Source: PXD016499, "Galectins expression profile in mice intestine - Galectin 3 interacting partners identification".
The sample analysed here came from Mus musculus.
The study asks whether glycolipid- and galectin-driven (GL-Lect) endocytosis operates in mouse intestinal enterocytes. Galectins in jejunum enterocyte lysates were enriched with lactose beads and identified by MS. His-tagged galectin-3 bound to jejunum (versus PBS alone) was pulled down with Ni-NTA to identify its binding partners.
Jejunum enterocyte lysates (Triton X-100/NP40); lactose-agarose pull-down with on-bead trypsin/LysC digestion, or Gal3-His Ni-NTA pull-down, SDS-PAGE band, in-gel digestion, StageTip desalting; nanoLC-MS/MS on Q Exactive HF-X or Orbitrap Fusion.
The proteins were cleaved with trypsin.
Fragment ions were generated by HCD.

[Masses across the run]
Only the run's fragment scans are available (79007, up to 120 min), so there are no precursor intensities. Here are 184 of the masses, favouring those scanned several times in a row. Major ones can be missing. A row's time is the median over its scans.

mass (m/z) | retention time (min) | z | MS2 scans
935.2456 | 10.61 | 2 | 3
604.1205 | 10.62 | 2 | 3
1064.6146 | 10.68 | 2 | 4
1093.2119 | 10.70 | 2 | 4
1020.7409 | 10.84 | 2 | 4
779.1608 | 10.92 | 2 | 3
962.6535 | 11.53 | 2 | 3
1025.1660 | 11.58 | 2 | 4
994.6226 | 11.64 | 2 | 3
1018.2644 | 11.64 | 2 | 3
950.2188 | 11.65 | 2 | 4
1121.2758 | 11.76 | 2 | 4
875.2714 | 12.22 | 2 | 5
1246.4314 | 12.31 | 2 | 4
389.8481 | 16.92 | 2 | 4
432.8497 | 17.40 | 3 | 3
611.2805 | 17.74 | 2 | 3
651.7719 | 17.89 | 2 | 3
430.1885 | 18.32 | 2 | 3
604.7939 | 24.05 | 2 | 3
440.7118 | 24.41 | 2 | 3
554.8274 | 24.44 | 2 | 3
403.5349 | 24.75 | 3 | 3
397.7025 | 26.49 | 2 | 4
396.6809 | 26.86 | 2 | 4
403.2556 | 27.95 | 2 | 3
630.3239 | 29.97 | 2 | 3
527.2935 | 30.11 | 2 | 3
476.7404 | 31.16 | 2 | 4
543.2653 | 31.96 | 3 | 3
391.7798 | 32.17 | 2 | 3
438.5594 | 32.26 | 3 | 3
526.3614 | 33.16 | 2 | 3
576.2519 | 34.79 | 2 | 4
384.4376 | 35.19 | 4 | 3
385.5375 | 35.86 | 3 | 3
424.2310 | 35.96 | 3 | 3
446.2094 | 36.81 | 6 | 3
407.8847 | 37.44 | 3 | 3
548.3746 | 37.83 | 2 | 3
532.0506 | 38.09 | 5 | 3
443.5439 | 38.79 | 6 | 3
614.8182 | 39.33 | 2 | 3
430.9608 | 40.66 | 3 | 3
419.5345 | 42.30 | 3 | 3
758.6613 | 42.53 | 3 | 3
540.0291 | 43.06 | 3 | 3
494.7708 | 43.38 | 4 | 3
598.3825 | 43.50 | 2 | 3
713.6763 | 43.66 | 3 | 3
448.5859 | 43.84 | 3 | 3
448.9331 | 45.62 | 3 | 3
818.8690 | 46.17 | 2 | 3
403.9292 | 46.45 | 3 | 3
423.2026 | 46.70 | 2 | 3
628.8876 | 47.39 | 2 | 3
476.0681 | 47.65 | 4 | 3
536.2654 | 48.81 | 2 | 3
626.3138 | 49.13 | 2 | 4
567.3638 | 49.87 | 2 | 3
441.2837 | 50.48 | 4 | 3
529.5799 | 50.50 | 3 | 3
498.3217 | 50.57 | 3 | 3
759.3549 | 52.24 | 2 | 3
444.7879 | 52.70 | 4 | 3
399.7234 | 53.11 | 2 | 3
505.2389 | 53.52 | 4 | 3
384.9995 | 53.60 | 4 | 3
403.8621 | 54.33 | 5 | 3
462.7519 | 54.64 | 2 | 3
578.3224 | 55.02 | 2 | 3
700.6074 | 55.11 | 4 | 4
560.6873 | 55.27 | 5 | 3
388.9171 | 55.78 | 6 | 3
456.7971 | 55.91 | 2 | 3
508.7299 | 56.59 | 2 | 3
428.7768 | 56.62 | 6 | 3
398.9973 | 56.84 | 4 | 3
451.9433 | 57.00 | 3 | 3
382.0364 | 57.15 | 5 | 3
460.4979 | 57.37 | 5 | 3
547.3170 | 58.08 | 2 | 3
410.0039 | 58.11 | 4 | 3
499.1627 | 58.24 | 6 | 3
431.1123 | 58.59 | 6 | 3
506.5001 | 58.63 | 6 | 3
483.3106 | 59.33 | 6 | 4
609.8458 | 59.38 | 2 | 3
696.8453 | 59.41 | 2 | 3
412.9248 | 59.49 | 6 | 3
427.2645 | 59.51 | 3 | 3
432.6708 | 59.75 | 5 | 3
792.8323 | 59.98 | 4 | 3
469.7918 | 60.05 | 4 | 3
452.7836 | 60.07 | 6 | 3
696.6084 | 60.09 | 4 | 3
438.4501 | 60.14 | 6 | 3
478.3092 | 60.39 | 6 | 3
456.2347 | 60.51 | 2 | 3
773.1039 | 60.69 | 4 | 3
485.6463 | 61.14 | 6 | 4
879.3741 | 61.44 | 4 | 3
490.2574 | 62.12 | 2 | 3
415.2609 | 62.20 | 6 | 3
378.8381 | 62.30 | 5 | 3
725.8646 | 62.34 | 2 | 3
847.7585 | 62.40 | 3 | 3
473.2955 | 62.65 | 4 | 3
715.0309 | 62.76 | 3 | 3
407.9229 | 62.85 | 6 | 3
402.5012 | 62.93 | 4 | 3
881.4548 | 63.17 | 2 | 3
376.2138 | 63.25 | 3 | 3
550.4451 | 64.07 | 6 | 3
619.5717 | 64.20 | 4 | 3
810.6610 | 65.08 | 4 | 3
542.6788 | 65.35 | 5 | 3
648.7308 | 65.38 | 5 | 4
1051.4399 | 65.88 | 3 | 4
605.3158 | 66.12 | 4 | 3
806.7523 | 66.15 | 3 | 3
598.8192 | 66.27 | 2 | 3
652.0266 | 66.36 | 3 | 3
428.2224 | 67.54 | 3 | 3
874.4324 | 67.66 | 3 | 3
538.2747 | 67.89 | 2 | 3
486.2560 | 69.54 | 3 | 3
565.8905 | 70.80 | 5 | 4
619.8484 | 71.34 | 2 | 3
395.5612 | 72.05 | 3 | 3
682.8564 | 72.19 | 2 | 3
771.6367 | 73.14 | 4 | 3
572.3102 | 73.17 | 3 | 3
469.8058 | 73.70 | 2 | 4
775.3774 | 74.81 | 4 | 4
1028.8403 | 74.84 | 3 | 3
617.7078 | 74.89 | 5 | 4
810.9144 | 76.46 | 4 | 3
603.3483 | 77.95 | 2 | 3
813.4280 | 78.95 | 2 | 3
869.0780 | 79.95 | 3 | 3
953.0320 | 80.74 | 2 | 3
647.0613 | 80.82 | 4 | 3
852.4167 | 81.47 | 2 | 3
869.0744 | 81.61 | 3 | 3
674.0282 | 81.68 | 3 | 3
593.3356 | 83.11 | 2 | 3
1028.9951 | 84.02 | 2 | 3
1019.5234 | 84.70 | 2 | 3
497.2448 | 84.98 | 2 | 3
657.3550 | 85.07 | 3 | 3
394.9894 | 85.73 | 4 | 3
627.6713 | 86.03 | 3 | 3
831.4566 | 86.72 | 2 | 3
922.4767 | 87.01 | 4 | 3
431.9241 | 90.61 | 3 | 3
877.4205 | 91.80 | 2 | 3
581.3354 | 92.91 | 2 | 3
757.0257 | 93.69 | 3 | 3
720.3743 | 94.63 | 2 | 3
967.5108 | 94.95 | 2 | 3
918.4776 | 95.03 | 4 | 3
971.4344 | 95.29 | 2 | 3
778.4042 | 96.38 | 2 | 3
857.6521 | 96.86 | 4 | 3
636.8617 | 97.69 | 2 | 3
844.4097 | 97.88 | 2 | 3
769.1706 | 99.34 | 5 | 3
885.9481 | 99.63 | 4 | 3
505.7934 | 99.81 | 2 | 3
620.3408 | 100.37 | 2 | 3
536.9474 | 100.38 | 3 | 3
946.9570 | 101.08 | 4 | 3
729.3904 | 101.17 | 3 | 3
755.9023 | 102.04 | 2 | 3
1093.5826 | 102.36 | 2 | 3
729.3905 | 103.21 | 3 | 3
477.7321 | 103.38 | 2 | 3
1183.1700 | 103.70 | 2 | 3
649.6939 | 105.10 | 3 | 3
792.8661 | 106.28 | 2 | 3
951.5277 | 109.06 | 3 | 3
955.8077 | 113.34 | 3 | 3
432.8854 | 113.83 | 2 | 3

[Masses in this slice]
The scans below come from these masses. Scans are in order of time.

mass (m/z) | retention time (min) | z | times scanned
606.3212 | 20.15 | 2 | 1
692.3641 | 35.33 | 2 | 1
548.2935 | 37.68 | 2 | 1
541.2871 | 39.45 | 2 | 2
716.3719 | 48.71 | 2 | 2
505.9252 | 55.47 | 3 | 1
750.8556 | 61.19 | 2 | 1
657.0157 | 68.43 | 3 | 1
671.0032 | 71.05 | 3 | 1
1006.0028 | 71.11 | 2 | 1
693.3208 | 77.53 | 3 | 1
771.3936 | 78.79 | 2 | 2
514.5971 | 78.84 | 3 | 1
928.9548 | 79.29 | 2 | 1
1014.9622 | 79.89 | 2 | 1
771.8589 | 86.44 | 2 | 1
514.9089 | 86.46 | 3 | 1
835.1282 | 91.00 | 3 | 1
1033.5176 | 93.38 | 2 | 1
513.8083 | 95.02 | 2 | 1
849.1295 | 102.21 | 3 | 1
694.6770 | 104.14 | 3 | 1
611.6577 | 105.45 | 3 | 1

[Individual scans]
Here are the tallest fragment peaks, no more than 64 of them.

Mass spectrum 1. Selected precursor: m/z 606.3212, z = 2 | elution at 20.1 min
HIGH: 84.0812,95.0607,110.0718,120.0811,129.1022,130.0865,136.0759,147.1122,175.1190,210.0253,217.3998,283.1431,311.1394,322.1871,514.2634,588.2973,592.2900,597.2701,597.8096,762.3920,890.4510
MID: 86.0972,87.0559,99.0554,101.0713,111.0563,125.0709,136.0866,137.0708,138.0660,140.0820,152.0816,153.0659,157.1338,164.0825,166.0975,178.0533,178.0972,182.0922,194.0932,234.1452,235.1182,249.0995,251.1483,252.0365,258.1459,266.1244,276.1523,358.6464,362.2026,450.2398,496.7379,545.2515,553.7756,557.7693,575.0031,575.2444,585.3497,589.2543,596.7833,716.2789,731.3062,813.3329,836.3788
Top candidate: ALHQAVTEAGSK (0.99)
Peaks accounted for: imm. K-NH3 (84.08); imm. L/I (86.10); imm. Q (101.07); imm. H (110.07); y1-H2O (129.10); y1-NH3 (130.09); y1 (147.11); a2 (157.13); y2 (234.15); b3 (322.19); y4 (362.20); b4 (450.24); y10++ (514.26); y6 (592.29); precursor-NH3++ (597.81); y8 (762.39); y9 (890.45)

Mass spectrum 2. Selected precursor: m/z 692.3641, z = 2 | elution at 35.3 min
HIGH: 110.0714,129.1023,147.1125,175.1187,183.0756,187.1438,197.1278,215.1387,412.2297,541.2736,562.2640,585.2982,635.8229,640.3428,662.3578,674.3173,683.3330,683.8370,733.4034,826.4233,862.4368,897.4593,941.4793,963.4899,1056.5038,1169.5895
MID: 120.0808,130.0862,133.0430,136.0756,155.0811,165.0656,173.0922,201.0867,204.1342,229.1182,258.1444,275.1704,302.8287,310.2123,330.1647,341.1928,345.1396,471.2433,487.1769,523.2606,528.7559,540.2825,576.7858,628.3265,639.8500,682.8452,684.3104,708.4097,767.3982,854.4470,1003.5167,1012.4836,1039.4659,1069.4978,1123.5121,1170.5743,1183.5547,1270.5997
Top candidate: ITLDSSNLQHQK (0.99)
Peaks accounted for: imm. H (110.07); y1-H2O (129.10); y1-NH3 (130.09); y1 (147.11); a2 (187.14); b2-H2O (197.13); b2 (215.14); LD internal (229.12); y2-NH3 (258.14); y2 (275.17); b3-H2O (310.21); TLD internal (330.16); y3 (412.23); y8++ (471.24); y4-NH3 (523.26); y9++ (528.76); y4 (540.28); y10-NH3++ (576.79); y10++ (585.30); y11++ (635.82); b8-H2O (826.42); y7 (854.45); y8 (941.48); y9 (1056.50); y10 (1169.59)

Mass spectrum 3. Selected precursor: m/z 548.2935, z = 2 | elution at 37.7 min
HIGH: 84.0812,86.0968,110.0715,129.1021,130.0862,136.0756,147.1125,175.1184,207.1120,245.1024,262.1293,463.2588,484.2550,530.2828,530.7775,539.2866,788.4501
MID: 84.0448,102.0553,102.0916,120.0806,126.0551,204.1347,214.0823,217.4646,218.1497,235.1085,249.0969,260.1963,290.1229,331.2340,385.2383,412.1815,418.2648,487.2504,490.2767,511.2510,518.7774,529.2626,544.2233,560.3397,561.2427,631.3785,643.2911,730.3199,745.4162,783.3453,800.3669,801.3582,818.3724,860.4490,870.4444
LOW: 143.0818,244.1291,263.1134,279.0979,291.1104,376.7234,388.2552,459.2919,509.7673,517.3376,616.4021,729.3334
Top candidate: (+42.01)-QHGDVVSAIK (0.80)
Peaks accounted for: imm. Q-NH3 (84.04); imm. K-NH3 (84.08); imm. L/I (86.10); imm. H (110.07); y1-H2O (129.10); y1-NH3 (130.09); a1 (143.08); y1 (147.11); y2 (260.20); b2-H2O (290.12); b2-NH3 (291.11); y3 (331.23); y4 (418.26); y9++ (463.26); y5 (517.34); precursor-H2O++ (539.29); b5-H2O (561.24); y6 (616.40); y8 (788.45); b8-H2O (818.37)

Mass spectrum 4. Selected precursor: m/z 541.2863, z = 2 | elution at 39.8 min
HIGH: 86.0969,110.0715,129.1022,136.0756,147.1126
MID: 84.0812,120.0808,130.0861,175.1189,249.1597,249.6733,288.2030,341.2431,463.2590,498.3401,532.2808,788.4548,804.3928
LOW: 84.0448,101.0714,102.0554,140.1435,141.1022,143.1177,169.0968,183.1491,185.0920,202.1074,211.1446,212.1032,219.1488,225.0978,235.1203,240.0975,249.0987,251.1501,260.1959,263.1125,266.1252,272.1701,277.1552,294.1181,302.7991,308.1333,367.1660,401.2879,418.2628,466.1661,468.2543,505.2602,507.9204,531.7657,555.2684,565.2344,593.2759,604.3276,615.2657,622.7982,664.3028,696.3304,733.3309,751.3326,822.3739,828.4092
Top candidate: (+27.99)-QHGDVVSAIK (0.90)
Peaks accounted for: imm. Q-NH3 (84.04); imm. K-NH3 (84.08); imm. L/I (86.10); imm. Q (101.07); imm. H (110.07); y1-H2O (129.10); y1-NH3 (130.09); y1 (147.11); y2 (260.20); a2 (266.13); b2 (294.12); b7-H2O++ (367.17); y4 (418.26); y9++ (463.26); b4 (466.17); precursor-H2O++ (532.28); b5 (565.23); b6 (664.30); b7-H2O (733.33); b7 (751.33); y8 (788.45); b8 (822.37)

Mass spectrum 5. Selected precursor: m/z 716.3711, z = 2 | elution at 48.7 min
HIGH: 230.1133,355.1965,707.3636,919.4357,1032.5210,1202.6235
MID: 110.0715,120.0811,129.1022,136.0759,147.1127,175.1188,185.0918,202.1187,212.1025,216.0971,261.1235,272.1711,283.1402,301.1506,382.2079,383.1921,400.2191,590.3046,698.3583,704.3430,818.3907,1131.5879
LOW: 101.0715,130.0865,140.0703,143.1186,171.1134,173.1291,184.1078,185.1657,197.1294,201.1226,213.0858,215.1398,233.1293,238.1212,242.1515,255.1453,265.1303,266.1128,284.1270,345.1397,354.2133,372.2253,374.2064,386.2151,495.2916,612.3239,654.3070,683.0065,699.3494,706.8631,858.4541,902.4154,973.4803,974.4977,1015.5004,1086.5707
Top candidate: QTAVITNNGFNPR (0.99)
Peaks accounted for: a1 (101.07); imm. F (120.08); AV-CO internal (143.12); AV internal (171.11); y1 (175.12); IT-H2O internal (197.13); a2 (202.12); b2-H2O (212.10); b2-NH3 (213.09); IT internal (215.14); TN internal (216.10); b2 (230.11); y2-NH3 (255.15); y2 (272.17); b3-H2O (283.14); b3-NH3 (284.13); b3 (301.15); a4 (372.23); b4-H2O (382.21); b4-NH3 (383.19); y3 (386.22); b4 (400.22); b5-H2O (495.29); y5 (590.30); y6 (704.34); precursor-H2O++ (707.36); y7 (818.39); y8-NH3 (902.42); y8 (919.44); y9-NH3 (1015.50); y9 (1032.52); y10 (1131.59); y11 (1202.62)

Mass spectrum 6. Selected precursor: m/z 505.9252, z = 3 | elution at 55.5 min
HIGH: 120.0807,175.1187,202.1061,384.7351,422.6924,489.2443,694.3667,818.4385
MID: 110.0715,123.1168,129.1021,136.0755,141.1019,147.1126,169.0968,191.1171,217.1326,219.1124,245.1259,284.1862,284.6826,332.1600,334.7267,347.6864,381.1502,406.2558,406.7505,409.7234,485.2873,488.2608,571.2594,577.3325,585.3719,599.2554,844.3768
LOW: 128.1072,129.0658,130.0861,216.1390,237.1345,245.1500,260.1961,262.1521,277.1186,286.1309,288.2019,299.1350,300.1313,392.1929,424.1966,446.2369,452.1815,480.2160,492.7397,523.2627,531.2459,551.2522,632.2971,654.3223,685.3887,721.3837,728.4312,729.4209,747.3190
Top candidate: FADQHVPGSPFSVK (0.90)
Peaks accounted for: imm. H (110.07); imm. F (120.08); y1-H2O (129.10); y1-NH3 (130.09); y1 (147.11); a2 (191.12); b2 (219.11); b5++ (300.13); SPF internal (332.16); DQH internal (381.15); y8++ (409.72); DQHV internal (480.22); a5 (571.26); y5 (577.33); b5 (599.26); y7 (721.38); y8 (818.44)

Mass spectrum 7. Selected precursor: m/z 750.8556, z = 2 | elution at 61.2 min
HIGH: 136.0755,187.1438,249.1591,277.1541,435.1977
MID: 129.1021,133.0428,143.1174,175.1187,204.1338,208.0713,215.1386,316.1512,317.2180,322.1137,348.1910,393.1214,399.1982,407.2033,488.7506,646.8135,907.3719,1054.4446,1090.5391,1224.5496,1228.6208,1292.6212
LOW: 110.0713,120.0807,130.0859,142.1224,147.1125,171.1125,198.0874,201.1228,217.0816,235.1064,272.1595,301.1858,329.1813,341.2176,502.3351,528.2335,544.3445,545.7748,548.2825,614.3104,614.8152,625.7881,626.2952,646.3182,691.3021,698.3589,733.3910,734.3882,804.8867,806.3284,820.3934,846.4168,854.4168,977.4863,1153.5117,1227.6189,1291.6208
Top candidate: LYAVFTDYEHDK (0.99)
Peaks accounted for: imm. H (110.07); imm. F (120.08); y1-H2O (129.10); y1-NH3 (130.09); imm. Y (136.08); y1 (147.11); a2 (249.16); b2 (277.15); b3 (348.19); y3 (399.20); y5 (691.30); y6 (806.33); y7 (907.37); y8 (1054.44); y9 (1153.51); y10 (1224.55)

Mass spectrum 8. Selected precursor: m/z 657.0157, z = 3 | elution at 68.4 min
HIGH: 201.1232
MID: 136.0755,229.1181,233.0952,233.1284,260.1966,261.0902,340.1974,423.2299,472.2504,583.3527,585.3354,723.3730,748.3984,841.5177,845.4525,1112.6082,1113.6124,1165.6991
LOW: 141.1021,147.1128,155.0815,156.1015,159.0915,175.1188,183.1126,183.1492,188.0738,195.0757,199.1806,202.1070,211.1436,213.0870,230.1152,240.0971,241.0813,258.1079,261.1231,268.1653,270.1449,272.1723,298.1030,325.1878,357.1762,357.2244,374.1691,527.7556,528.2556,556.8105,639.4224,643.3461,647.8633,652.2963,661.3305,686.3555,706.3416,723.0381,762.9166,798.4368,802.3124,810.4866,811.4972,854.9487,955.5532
Top candidate: MEIATEEPLNPIKQDIK (0.99)
Peaks accounted for: y1 (147.11); a2 (233.10); y2 (260.20); b2 (261.09); PLN internal (325.19); QDI internal (357.18); b3 (374.17); b5-H2O (528.26); y10++ (583.35); y11++ (647.86); y13++ (762.92); y14++ (798.44); y7 (841.52); y8 (955.55); y10 (1165.70)

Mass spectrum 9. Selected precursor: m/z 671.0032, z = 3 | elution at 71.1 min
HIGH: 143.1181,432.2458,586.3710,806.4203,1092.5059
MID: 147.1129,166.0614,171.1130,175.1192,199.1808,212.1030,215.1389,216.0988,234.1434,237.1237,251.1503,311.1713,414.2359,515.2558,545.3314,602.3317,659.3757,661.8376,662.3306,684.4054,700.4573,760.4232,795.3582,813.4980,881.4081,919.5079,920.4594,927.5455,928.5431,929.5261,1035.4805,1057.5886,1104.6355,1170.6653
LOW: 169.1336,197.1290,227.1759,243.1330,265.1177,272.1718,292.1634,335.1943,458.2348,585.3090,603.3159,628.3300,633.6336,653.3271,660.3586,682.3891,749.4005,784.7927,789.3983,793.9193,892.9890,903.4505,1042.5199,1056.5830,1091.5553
Top candidate: KYPNVFGIGDC(+57.02)TNLPTSK (0.99)
Peaks accounted for: GI-CO internal (143.12); y1 (147.11); GI internal (171.11); PN internal (212.10); TN internal (216.10); y2 (234.14); b4-H2O++ (243.13); b2 (292.16); PNV internal (311.17); y3 (335.19); y4-H2O (414.24); y4 (432.25); y5 (545.33); b5-NH3 (585.31); b5 (602.33); y6 (659.38); b6 (749.40); y7 (760.42); b7-NH3 (789.40); b7 (806.42); b8 (919.51); y8 (920.46); y9 (1035.48); b10 (1091.56); y10 (1092.51)

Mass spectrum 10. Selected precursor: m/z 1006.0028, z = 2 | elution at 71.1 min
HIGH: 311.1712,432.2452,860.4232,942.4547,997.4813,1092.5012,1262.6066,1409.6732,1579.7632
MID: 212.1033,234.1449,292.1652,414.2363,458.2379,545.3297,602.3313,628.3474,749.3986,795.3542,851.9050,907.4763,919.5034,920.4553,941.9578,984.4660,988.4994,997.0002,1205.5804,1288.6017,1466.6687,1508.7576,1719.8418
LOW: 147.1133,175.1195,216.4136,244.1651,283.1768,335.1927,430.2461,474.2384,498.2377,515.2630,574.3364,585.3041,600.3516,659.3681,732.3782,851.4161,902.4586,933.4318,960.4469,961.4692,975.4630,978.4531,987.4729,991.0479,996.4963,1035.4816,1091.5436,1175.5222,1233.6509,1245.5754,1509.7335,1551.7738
Same neutral mass as scan 9, in a different charge state and at about the same time. Recurring here: that scan's y2, y3, y4, y5, y6, y8, y9 and y10.
Top candidate: KYPNVFGIGDC(+57.02)TNLPTSK (0.99)
Peaks accounted for: y1 (147.11); PN internal (212.10); y2 (234.14); b2 (292.17); PNV internal (311.17); y3 (335.19); y4-H2O (414.24); y4 (432.25); PNVF internal (458.24); YPNV internal (474.24); PNVFG internal (515.26); y5 (545.33); a5 (574.34); b5-NH3 (585.30); b5 (602.33); PNVFGI internal (628.35); y6 (659.37); b6-NH3 (732.38); b6 (749.40); y16-H2O++ (851.42); y16-NH3++ (851.91); y16++ (860.42); b8 (919.50); y8 (920.46); y17-NH3++ (933.43); y17++ (941.96); y17++ 13C (942.45); precursor-H2O++ (997.00); precursor-NH3++ (997.48); y9 (1035.48); b10 (1091.54); y10 (1092.50); y11 (1205.58); y12-NH3 (1245.58); y12 (1262.61); y13 (1409.67); b13 (1466.67); y14 (1508.76); a14 (1551.77); b14 (1579.76); y16 (1719.84)

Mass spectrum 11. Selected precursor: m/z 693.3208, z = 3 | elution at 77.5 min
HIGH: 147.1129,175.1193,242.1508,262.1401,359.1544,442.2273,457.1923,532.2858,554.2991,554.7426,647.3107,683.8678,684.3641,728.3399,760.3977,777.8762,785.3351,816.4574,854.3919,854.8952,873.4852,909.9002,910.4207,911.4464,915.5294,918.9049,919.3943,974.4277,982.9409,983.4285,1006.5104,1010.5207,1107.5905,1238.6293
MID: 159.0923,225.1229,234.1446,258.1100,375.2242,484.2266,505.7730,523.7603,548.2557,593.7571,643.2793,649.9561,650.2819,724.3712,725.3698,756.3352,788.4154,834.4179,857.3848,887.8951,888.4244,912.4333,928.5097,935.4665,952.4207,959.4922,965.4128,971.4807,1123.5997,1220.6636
Top candidate: IQEITEQLDITTSEYEK with a calcium ion in place of two protons (+37.947 Da); the site is not settled (0.40)
Peaks accounted for: y1 (147.11); b2-NH3 (225.12); b2 (242.15); y6 (756.34); y14++ (854.39); y14++ 13C (854.90); y7 (857.38); y15-H2O++ (909.90); y15++ (918.90); y16-NH3++ (974.43); y16++ (982.94)

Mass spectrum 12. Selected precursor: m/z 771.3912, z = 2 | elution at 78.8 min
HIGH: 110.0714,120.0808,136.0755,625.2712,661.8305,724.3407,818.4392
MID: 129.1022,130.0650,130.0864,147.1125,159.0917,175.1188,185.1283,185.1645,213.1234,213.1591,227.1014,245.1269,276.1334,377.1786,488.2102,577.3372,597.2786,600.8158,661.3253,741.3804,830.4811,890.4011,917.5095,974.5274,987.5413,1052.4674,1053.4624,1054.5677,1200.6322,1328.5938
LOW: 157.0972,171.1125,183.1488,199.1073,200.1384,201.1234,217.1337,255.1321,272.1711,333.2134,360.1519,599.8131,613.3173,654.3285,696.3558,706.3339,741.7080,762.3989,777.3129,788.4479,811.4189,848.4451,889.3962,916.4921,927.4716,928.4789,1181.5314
Against scan 6, the neutral mass is about 26.01 Da heavier. The peaks in common include that scan's y1, y5 and y8. Moved by the same mass: that scan's b2 to 245.13, b5 to 625.27.
Top candidate: (+26.02)-FADQHVPGSPFSVK (0.85)
Peaks accounted for: imm. H (110.07); imm. F (120.08); y1-H2O (129.10); y1-NH3 (130.09); y1 (147.11); a2 (217.13); b2 (245.13); y3 (333.21); b3 (360.15); b4 (488.21); y5 (577.34); a5 (597.28); b5 (625.27); b6-H2O (706.33); b6 (724.34); y8 (818.44); y9 (917.51); y10 (1054.57)

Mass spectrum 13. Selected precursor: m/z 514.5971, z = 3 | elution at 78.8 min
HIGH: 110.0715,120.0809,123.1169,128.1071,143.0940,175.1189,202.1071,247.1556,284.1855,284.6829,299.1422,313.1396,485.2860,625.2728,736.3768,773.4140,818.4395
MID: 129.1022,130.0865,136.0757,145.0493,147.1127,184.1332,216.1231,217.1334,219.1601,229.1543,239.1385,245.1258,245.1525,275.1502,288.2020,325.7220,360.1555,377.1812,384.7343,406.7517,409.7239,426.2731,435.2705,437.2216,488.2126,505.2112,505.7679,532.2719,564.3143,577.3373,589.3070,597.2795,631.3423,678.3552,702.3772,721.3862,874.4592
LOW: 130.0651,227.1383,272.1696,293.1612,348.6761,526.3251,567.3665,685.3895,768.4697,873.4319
The same neutral mass as scan 12, in a different charge state and at about the same time. Shared peaks include scan 12's b2, b3, b4, b5, y1, y5 and y8.
Top candidate: (+26.02)-FADQHVPGSPFSVK (0.85)
Peaks accounted for: imm. H (110.07); imm. F (120.08); y1-H2O (129.10); y1-NH3 (130.09); y1 (147.11); a2 (217.13); y2-NH3 (229.15); b2 (245.13); b5++ (313.14); b3 (360.16); y8++ (409.72); b4 (488.21); y5 (577.34); a5 (597.28); b5 (625.27); y7 (721.39); y8 (818.44)

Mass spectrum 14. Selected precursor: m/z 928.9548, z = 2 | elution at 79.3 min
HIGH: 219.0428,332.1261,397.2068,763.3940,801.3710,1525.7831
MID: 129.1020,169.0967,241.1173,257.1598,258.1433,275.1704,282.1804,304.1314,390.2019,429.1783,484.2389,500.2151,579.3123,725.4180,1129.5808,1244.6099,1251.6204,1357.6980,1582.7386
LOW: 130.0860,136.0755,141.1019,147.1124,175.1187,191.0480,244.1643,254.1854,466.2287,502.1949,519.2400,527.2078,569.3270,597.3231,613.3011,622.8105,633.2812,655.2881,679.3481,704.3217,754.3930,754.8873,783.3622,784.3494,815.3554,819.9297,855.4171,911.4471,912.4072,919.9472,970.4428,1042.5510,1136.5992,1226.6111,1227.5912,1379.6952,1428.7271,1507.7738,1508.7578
Top candidate: (-17.03)-QGYPALHAFSTFFYPK (0.90)
Peaks accounted for: y1-H2O (129.10); y1-NH3 (130.09); imm. Y (136.08); PA-CO internal (141.10); y1 (147.11); PA internal (169.10); y2 (244.16); PAL internal (282.18); a3 (304.13); b3 (332.13); y3-NH3 (390.20); b4 (429.18); b5 (500.22); b10-H2O++ (519.24); b6 (613.30); y10++ (622.81); y11++ (679.35); y13-H2O++ (754.39); y13-NH3++ (754.89); y13++ (763.39); precursor-H2O++ (919.95); y10-H2O (1226.61); y10-NH3 (1227.59); y10 (1244.61); y11 (1357.70); y12 (1428.73); y13-H2O (1507.77); y13-NH3 (1508.76); y13 (1525.78)

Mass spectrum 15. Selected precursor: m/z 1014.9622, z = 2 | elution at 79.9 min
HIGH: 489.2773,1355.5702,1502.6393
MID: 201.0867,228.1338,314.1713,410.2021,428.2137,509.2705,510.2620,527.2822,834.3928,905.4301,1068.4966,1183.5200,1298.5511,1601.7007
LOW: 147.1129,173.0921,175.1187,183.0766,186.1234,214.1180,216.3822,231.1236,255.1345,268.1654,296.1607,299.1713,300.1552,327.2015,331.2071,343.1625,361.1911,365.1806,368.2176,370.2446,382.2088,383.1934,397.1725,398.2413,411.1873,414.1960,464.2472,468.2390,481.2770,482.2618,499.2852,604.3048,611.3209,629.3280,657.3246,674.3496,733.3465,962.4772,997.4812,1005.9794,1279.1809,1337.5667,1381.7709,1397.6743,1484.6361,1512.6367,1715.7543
Top candidate: EALNVFGDDYATEDGTGVR (0.99)
Peaks accounted for: a2 (173.09); y1 (175.12); b2-H2O (183.08); NV-CO internal (186.12); b2 (201.09); NV internal (214.12); LN internal (228.13); b3-H2O (296.16); ALN internal (299.17); b3 (314.17); LNV internal (327.20); y3 (331.21); ALNV internal (398.24); b4-H2O (410.20); b4-NH3 (411.19); b4 (428.21); y5 (489.28); a5 (499.29); b5-H2O (509.27); b5 (527.28); y6 (604.30); b6-NH3 (657.32); b6 (674.35); y7 (733.35); y8 (834.39); y9 (905.43); y10 (1068.50); y11 (1183.52); y12 (1298.55); y13-H2O (1337.57); y13 (1355.57); y14-H2O (1484.64); y14 (1502.64); y15 (1601.70); y16 (1715.75)

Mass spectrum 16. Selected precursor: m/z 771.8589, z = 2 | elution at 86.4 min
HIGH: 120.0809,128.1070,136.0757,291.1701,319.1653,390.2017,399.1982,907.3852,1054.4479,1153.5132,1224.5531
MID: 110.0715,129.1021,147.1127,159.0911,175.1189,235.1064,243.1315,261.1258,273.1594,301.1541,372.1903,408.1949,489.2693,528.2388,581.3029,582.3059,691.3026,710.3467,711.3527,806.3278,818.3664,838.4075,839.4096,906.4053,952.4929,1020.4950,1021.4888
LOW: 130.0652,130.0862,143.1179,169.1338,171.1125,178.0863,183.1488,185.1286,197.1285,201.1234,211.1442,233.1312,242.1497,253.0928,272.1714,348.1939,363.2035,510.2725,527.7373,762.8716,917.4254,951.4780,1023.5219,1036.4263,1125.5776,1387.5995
Compared with scan 7, this peptide measures about 42.01 Da heavier. Recurring here: scan 7's y1, y3, y5, y6, y7, y8, y9 and y10. Shifted by that mass: that scan's b2 to 319.17, b3 to 390.20.
Top candidate: (+42.01)-LYAVFTDYEHDK (0.75)
Peaks accounted for: imm. H (110.07); imm. F (120.08); a1 (128.11); y1-H2O (129.10); y1-NH3 (130.09); imm. Y (136.08); AV-CO internal (143.12); y1 (147.11); AV internal (171.11); YA internal (235.11); HD internal (253.09); a2 (291.17); b2-H2O (301.15); b2 (319.17); VFT internal (348.19); b3-H2O (372.19); b3 (390.20); y3 (399.20); b4 (489.27); y4 (528.24); y5 (691.30); y6 (806.33); y7 (907.39); y8-H2O (1036.43); y8 (1054.45); y9 (1153.51); y10 (1224.55); y11 (1387.60)

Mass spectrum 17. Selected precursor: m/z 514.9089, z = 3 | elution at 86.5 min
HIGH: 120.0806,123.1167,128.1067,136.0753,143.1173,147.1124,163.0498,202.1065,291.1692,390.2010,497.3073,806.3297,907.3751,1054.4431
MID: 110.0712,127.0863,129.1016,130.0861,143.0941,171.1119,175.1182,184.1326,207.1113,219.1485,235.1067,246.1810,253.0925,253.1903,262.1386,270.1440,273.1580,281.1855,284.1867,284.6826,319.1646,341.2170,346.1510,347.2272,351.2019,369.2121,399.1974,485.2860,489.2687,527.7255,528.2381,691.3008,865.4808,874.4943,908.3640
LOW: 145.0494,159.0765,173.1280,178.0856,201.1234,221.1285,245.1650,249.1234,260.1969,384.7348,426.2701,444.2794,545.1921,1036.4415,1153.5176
Compared with scan 7, the neutral mass is about 42.01 Da heavier. Shared peaks include that scan's y1, y3, y5, y6, y7, y8 and y9. Shifted by that mass: scan 7's b2 to 319.16, b3 to 390.20.
Top candidate: (+42.01)-LYAVFTDYEHDK (0.90)
Peaks accounted for: imm. H (110.07); imm. F (120.08); a1 (128.11); y1-H2O (129.10); y1-NH3 (130.09); imm. Y (136.08); AV-CO internal (143.12); y1 (147.11); AV internal (171.11); YA-CO internal (207.11); FT-CO internal (221.13); YA internal (235.11); FT internal (249.12); HD internal (253.09); y2 (262.14); a2 (291.17); b2 (319.16); y5++ (346.15); b3 (390.20); y3 (399.20); b4 (489.27); y8++ (527.73); y4 (528.24); y5 (691.30); y6 (806.33); y7 (907.38); y8-H2O (1036.44); y8 (1054.44); y9 (1153.52)

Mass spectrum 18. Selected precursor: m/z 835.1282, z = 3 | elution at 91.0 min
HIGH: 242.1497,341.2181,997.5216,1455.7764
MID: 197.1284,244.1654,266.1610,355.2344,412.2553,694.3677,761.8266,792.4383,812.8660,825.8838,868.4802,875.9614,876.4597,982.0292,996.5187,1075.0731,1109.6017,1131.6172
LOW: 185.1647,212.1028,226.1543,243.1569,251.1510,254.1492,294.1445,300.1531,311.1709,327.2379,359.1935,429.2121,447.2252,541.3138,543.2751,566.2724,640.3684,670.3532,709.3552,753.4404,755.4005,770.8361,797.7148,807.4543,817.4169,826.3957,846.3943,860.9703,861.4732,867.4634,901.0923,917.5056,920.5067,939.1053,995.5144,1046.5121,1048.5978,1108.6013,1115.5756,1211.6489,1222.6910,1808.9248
Top candidate: AAVLWELHKPFTIEDIEVAPPK (0.99)
Peaks accounted for: y2-H2O (226.15); b3 (242.15); y2 (244.17); LH internal (251.15); HK internal (266.16); EVA internal (300.15); a4 (327.24); y3 (341.22); b4 (355.23); y4 (412.26); LWE internal (429.21); b5 (541.31); WELH internal (566.27); y6 (640.37); b6 (670.35); y14++ (792.44); y15++ (860.97); y15++ 13C (861.47); y8 (868.48); b15++ (875.96); b15++ 13C (876.46); y16++ (917.51); b8 (920.51); y17++ (982.03); y9 (997.52); b9 (1048.60); y18++ (1075.07); y19++ (1131.62); y11 (1211.65); y13 (1455.78)

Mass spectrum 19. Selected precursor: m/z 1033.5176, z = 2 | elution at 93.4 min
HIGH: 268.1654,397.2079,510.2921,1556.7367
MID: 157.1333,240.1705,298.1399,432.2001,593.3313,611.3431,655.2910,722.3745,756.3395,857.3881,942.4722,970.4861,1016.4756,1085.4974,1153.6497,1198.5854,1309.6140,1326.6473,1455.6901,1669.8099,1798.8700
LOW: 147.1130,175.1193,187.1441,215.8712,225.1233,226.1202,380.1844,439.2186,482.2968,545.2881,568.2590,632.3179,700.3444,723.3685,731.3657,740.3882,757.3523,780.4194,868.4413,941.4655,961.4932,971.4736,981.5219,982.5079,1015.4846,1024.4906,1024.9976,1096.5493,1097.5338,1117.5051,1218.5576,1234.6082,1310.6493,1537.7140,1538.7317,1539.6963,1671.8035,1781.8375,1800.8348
Top candidate: (+26.02)-IQEITEQLDITTSEYEK (0.85)
Peaks accounted for: y1 (147.11); a2 (240.17); b2 (268.17); b3-NH3 (380.18); b3 (397.21); y3 (439.22); a4 (482.30); b4 (510.29); y4 (568.26); b5-H2O (593.33); b5 (611.34); y5 (655.29); b6-H2O (722.37); b6 (740.39); y6 (756.34); y7 (857.39); b7 (868.44); y8 (970.49); b8 (981.52); precursor-H2O++ (1024.49); precursor-NH3++ (1025.00); y9 (1085.50); b9 (1096.55); y10 (1198.59); y11-NH3 (1309.61); y11 (1326.65); y12 (1455.69); y13-H2O (1538.73); y13-NH3 (1539.70); y13 (1556.74); y14 (1669.81); y15-NH3 (1781.84); y15 (1798.87)

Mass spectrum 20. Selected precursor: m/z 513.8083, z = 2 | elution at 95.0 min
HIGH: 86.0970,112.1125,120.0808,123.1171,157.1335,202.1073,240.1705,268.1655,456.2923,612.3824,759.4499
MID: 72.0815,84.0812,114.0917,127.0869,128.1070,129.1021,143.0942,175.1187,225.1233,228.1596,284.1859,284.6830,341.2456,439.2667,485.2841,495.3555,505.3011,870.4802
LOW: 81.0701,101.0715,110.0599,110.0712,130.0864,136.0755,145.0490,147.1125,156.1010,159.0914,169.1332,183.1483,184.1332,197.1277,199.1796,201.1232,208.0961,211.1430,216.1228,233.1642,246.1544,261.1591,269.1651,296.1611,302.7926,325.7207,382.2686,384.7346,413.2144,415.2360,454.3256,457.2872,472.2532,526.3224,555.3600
Top candidate: (+26.02)-IQFGVPLAR (0.90)
Peaks accounted for: imm. V (72.08); imm. L/I (86.10); imm. Q (101.07); a1 (112.11); imm. F (120.08); VP-CO internal (169.13); y1 (175.12); PL-CO internal (183.15); VP internal (197.13); PL internal (211.14); a2 (240.17); y2 (246.15); b2 (268.17); b3 (415.24); y4-NH3 (439.27); y4 (456.29); b4 (472.25); y5 (555.36); y6 (612.38); y7 (759.45); y8-NH3 (870.48)

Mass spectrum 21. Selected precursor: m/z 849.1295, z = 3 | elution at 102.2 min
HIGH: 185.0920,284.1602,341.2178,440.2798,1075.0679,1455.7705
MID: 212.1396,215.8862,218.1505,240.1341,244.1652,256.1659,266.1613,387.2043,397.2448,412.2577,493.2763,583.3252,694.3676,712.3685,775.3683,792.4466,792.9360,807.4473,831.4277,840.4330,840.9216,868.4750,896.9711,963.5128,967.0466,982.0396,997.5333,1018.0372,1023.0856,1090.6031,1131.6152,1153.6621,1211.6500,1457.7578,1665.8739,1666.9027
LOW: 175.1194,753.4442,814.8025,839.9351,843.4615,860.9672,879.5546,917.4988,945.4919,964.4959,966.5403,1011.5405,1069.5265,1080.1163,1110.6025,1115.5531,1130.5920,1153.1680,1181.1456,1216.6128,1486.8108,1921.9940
Against scan 18, this peptide measures about 42.00 Da heavier. Recurring here: scan 18's y11, y13, y14++, y15++, y16++, y17++, y18++ and y19++. Shifted by that mass: scan 18's b3 to 284.16, b4 to 397.24, b5 to 583.33, b6 to 712.37, b9 to 1090.60.
Top candidate: (+42.01)-AAVLWELHKPFTIEDIEVAPPK (0.80)
Peaks accounted for: b2 (185.09); y2 (244.17); y5++ (256.17); HK internal (266.16); b3 (284.16); y3 (341.22); b4 (397.24); y4 (412.26); b5 (583.33); b6 (712.37); y7 (753.44); y14++ (792.45); b7-H2O (807.45); precursor-NH3+++ (843.46); y15++ (860.97); y8 (868.48); b15++ (896.97); y16++ (917.50); y17++ (982.04); b17++ (1018.04); y18++ (1075.07); b9 (1090.60); y10 (1110.60); y19++ (1131.62); y20++ (1181.15); y11 (1211.65); y13 (1455.77)

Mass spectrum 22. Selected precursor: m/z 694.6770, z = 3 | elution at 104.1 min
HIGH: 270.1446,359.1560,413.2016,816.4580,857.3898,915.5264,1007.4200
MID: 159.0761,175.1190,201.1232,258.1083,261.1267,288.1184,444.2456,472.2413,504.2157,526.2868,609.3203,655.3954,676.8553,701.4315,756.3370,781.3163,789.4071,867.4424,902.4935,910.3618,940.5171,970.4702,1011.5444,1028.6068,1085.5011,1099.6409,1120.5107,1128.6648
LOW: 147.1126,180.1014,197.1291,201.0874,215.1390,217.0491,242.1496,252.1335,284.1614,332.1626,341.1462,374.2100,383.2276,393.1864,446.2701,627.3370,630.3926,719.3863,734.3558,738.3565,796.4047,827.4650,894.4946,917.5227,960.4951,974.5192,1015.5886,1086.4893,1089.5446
Against scan 19, this peptide measures about 15.99 Da heavier. Shared peaks include scan 19's y1, y6, y7, y8 and y9. Shifted by that mass: scan 19's b2 to 284.16, b3 to 413.20, b4 to 526.29, b5 to 627.34.
Top candidate: (+42.01)-IQEITEQLDITTSEYEK (0.85)
Peaks accounted for: y1 (147.11); b2 (284.16); b3 (413.20); b4 (526.29); b5-H2O (609.32); b5 (627.34); b6-H2O (738.36); y6 (756.34); y7 (857.39); y8 (970.47); y9 (1085.50)

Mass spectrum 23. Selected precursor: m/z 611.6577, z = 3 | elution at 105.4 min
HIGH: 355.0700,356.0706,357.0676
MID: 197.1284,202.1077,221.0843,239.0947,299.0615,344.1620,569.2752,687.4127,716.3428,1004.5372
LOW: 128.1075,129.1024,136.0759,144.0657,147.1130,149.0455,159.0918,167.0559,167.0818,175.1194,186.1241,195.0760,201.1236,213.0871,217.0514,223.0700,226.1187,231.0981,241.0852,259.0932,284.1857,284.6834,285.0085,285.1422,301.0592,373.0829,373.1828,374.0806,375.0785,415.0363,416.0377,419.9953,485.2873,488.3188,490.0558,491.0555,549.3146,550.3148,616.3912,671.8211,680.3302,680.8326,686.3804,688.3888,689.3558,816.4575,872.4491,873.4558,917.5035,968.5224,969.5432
Top candidate: (+26.02)-LGM(+15.99)PQFLSTEAQSLLR (0.90)
Peaks accounted for: y1 (175.12); b2 (197.13); b3 (344.16); y4 (488.32); b5 (569.28); y6 (687.41); b6 (716.34); y7 (816.46); y8 (917.50); y9 (1004.54)

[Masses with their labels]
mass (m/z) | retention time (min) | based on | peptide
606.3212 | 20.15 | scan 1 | ALHQAVTEAGSK
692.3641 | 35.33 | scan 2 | ITLDSSNLQHQK
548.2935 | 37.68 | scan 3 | (+42.01)-QHGDVVSAIK (uncertain)
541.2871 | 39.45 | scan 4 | (+27.99)-QHGDVVSAIK
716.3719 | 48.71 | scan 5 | QTAVITNNGFNPR
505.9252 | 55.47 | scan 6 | FADQHVPGSPFSVK
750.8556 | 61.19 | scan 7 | LYAVFTDYEHDK
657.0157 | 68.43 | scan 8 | MEIATEEPLNPIKQDIK
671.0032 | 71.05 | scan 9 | KYPNVFGIGDC(+57.02)TNLPTSK
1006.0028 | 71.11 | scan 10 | KYPNVFGIGDC(+57.02)TNLPTSK
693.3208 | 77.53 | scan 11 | IQEITEQLDITTSEYEK with a calcium ion in place of two protons (+37.947 Da) (unlocalised) (only a guess)
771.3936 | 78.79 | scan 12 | (+26.02)-FADQHVPGSPFSVK
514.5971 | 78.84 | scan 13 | (+26.02)-FADQHVPGSPFSVK
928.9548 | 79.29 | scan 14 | (-17.03)-QGYPALHAFSTFFYPK
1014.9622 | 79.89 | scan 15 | EALNVFGDDYATEDGTGVR
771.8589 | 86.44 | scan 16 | (+42.01)-LYAVFTDYEHDK (uncertain)
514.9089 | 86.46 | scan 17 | (+42.01)-LYAVFTDYEHDK
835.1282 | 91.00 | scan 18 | AAVLWELHKPFTIEDIEVAPPK
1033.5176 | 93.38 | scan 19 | (+26.02)-IQEITEQLDITTSEYEK
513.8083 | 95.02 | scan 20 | (+26.02)-IQFGVPLAR
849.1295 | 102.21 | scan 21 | (+42.01)-AAVLWELHKPFTIEDIEVAPPK (uncertain)
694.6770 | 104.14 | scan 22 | (+42.01)-IQEITEQLDITTSEYEK
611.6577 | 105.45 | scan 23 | (+26.02)-LGM(+15.99)PQFLSTEAQSLLR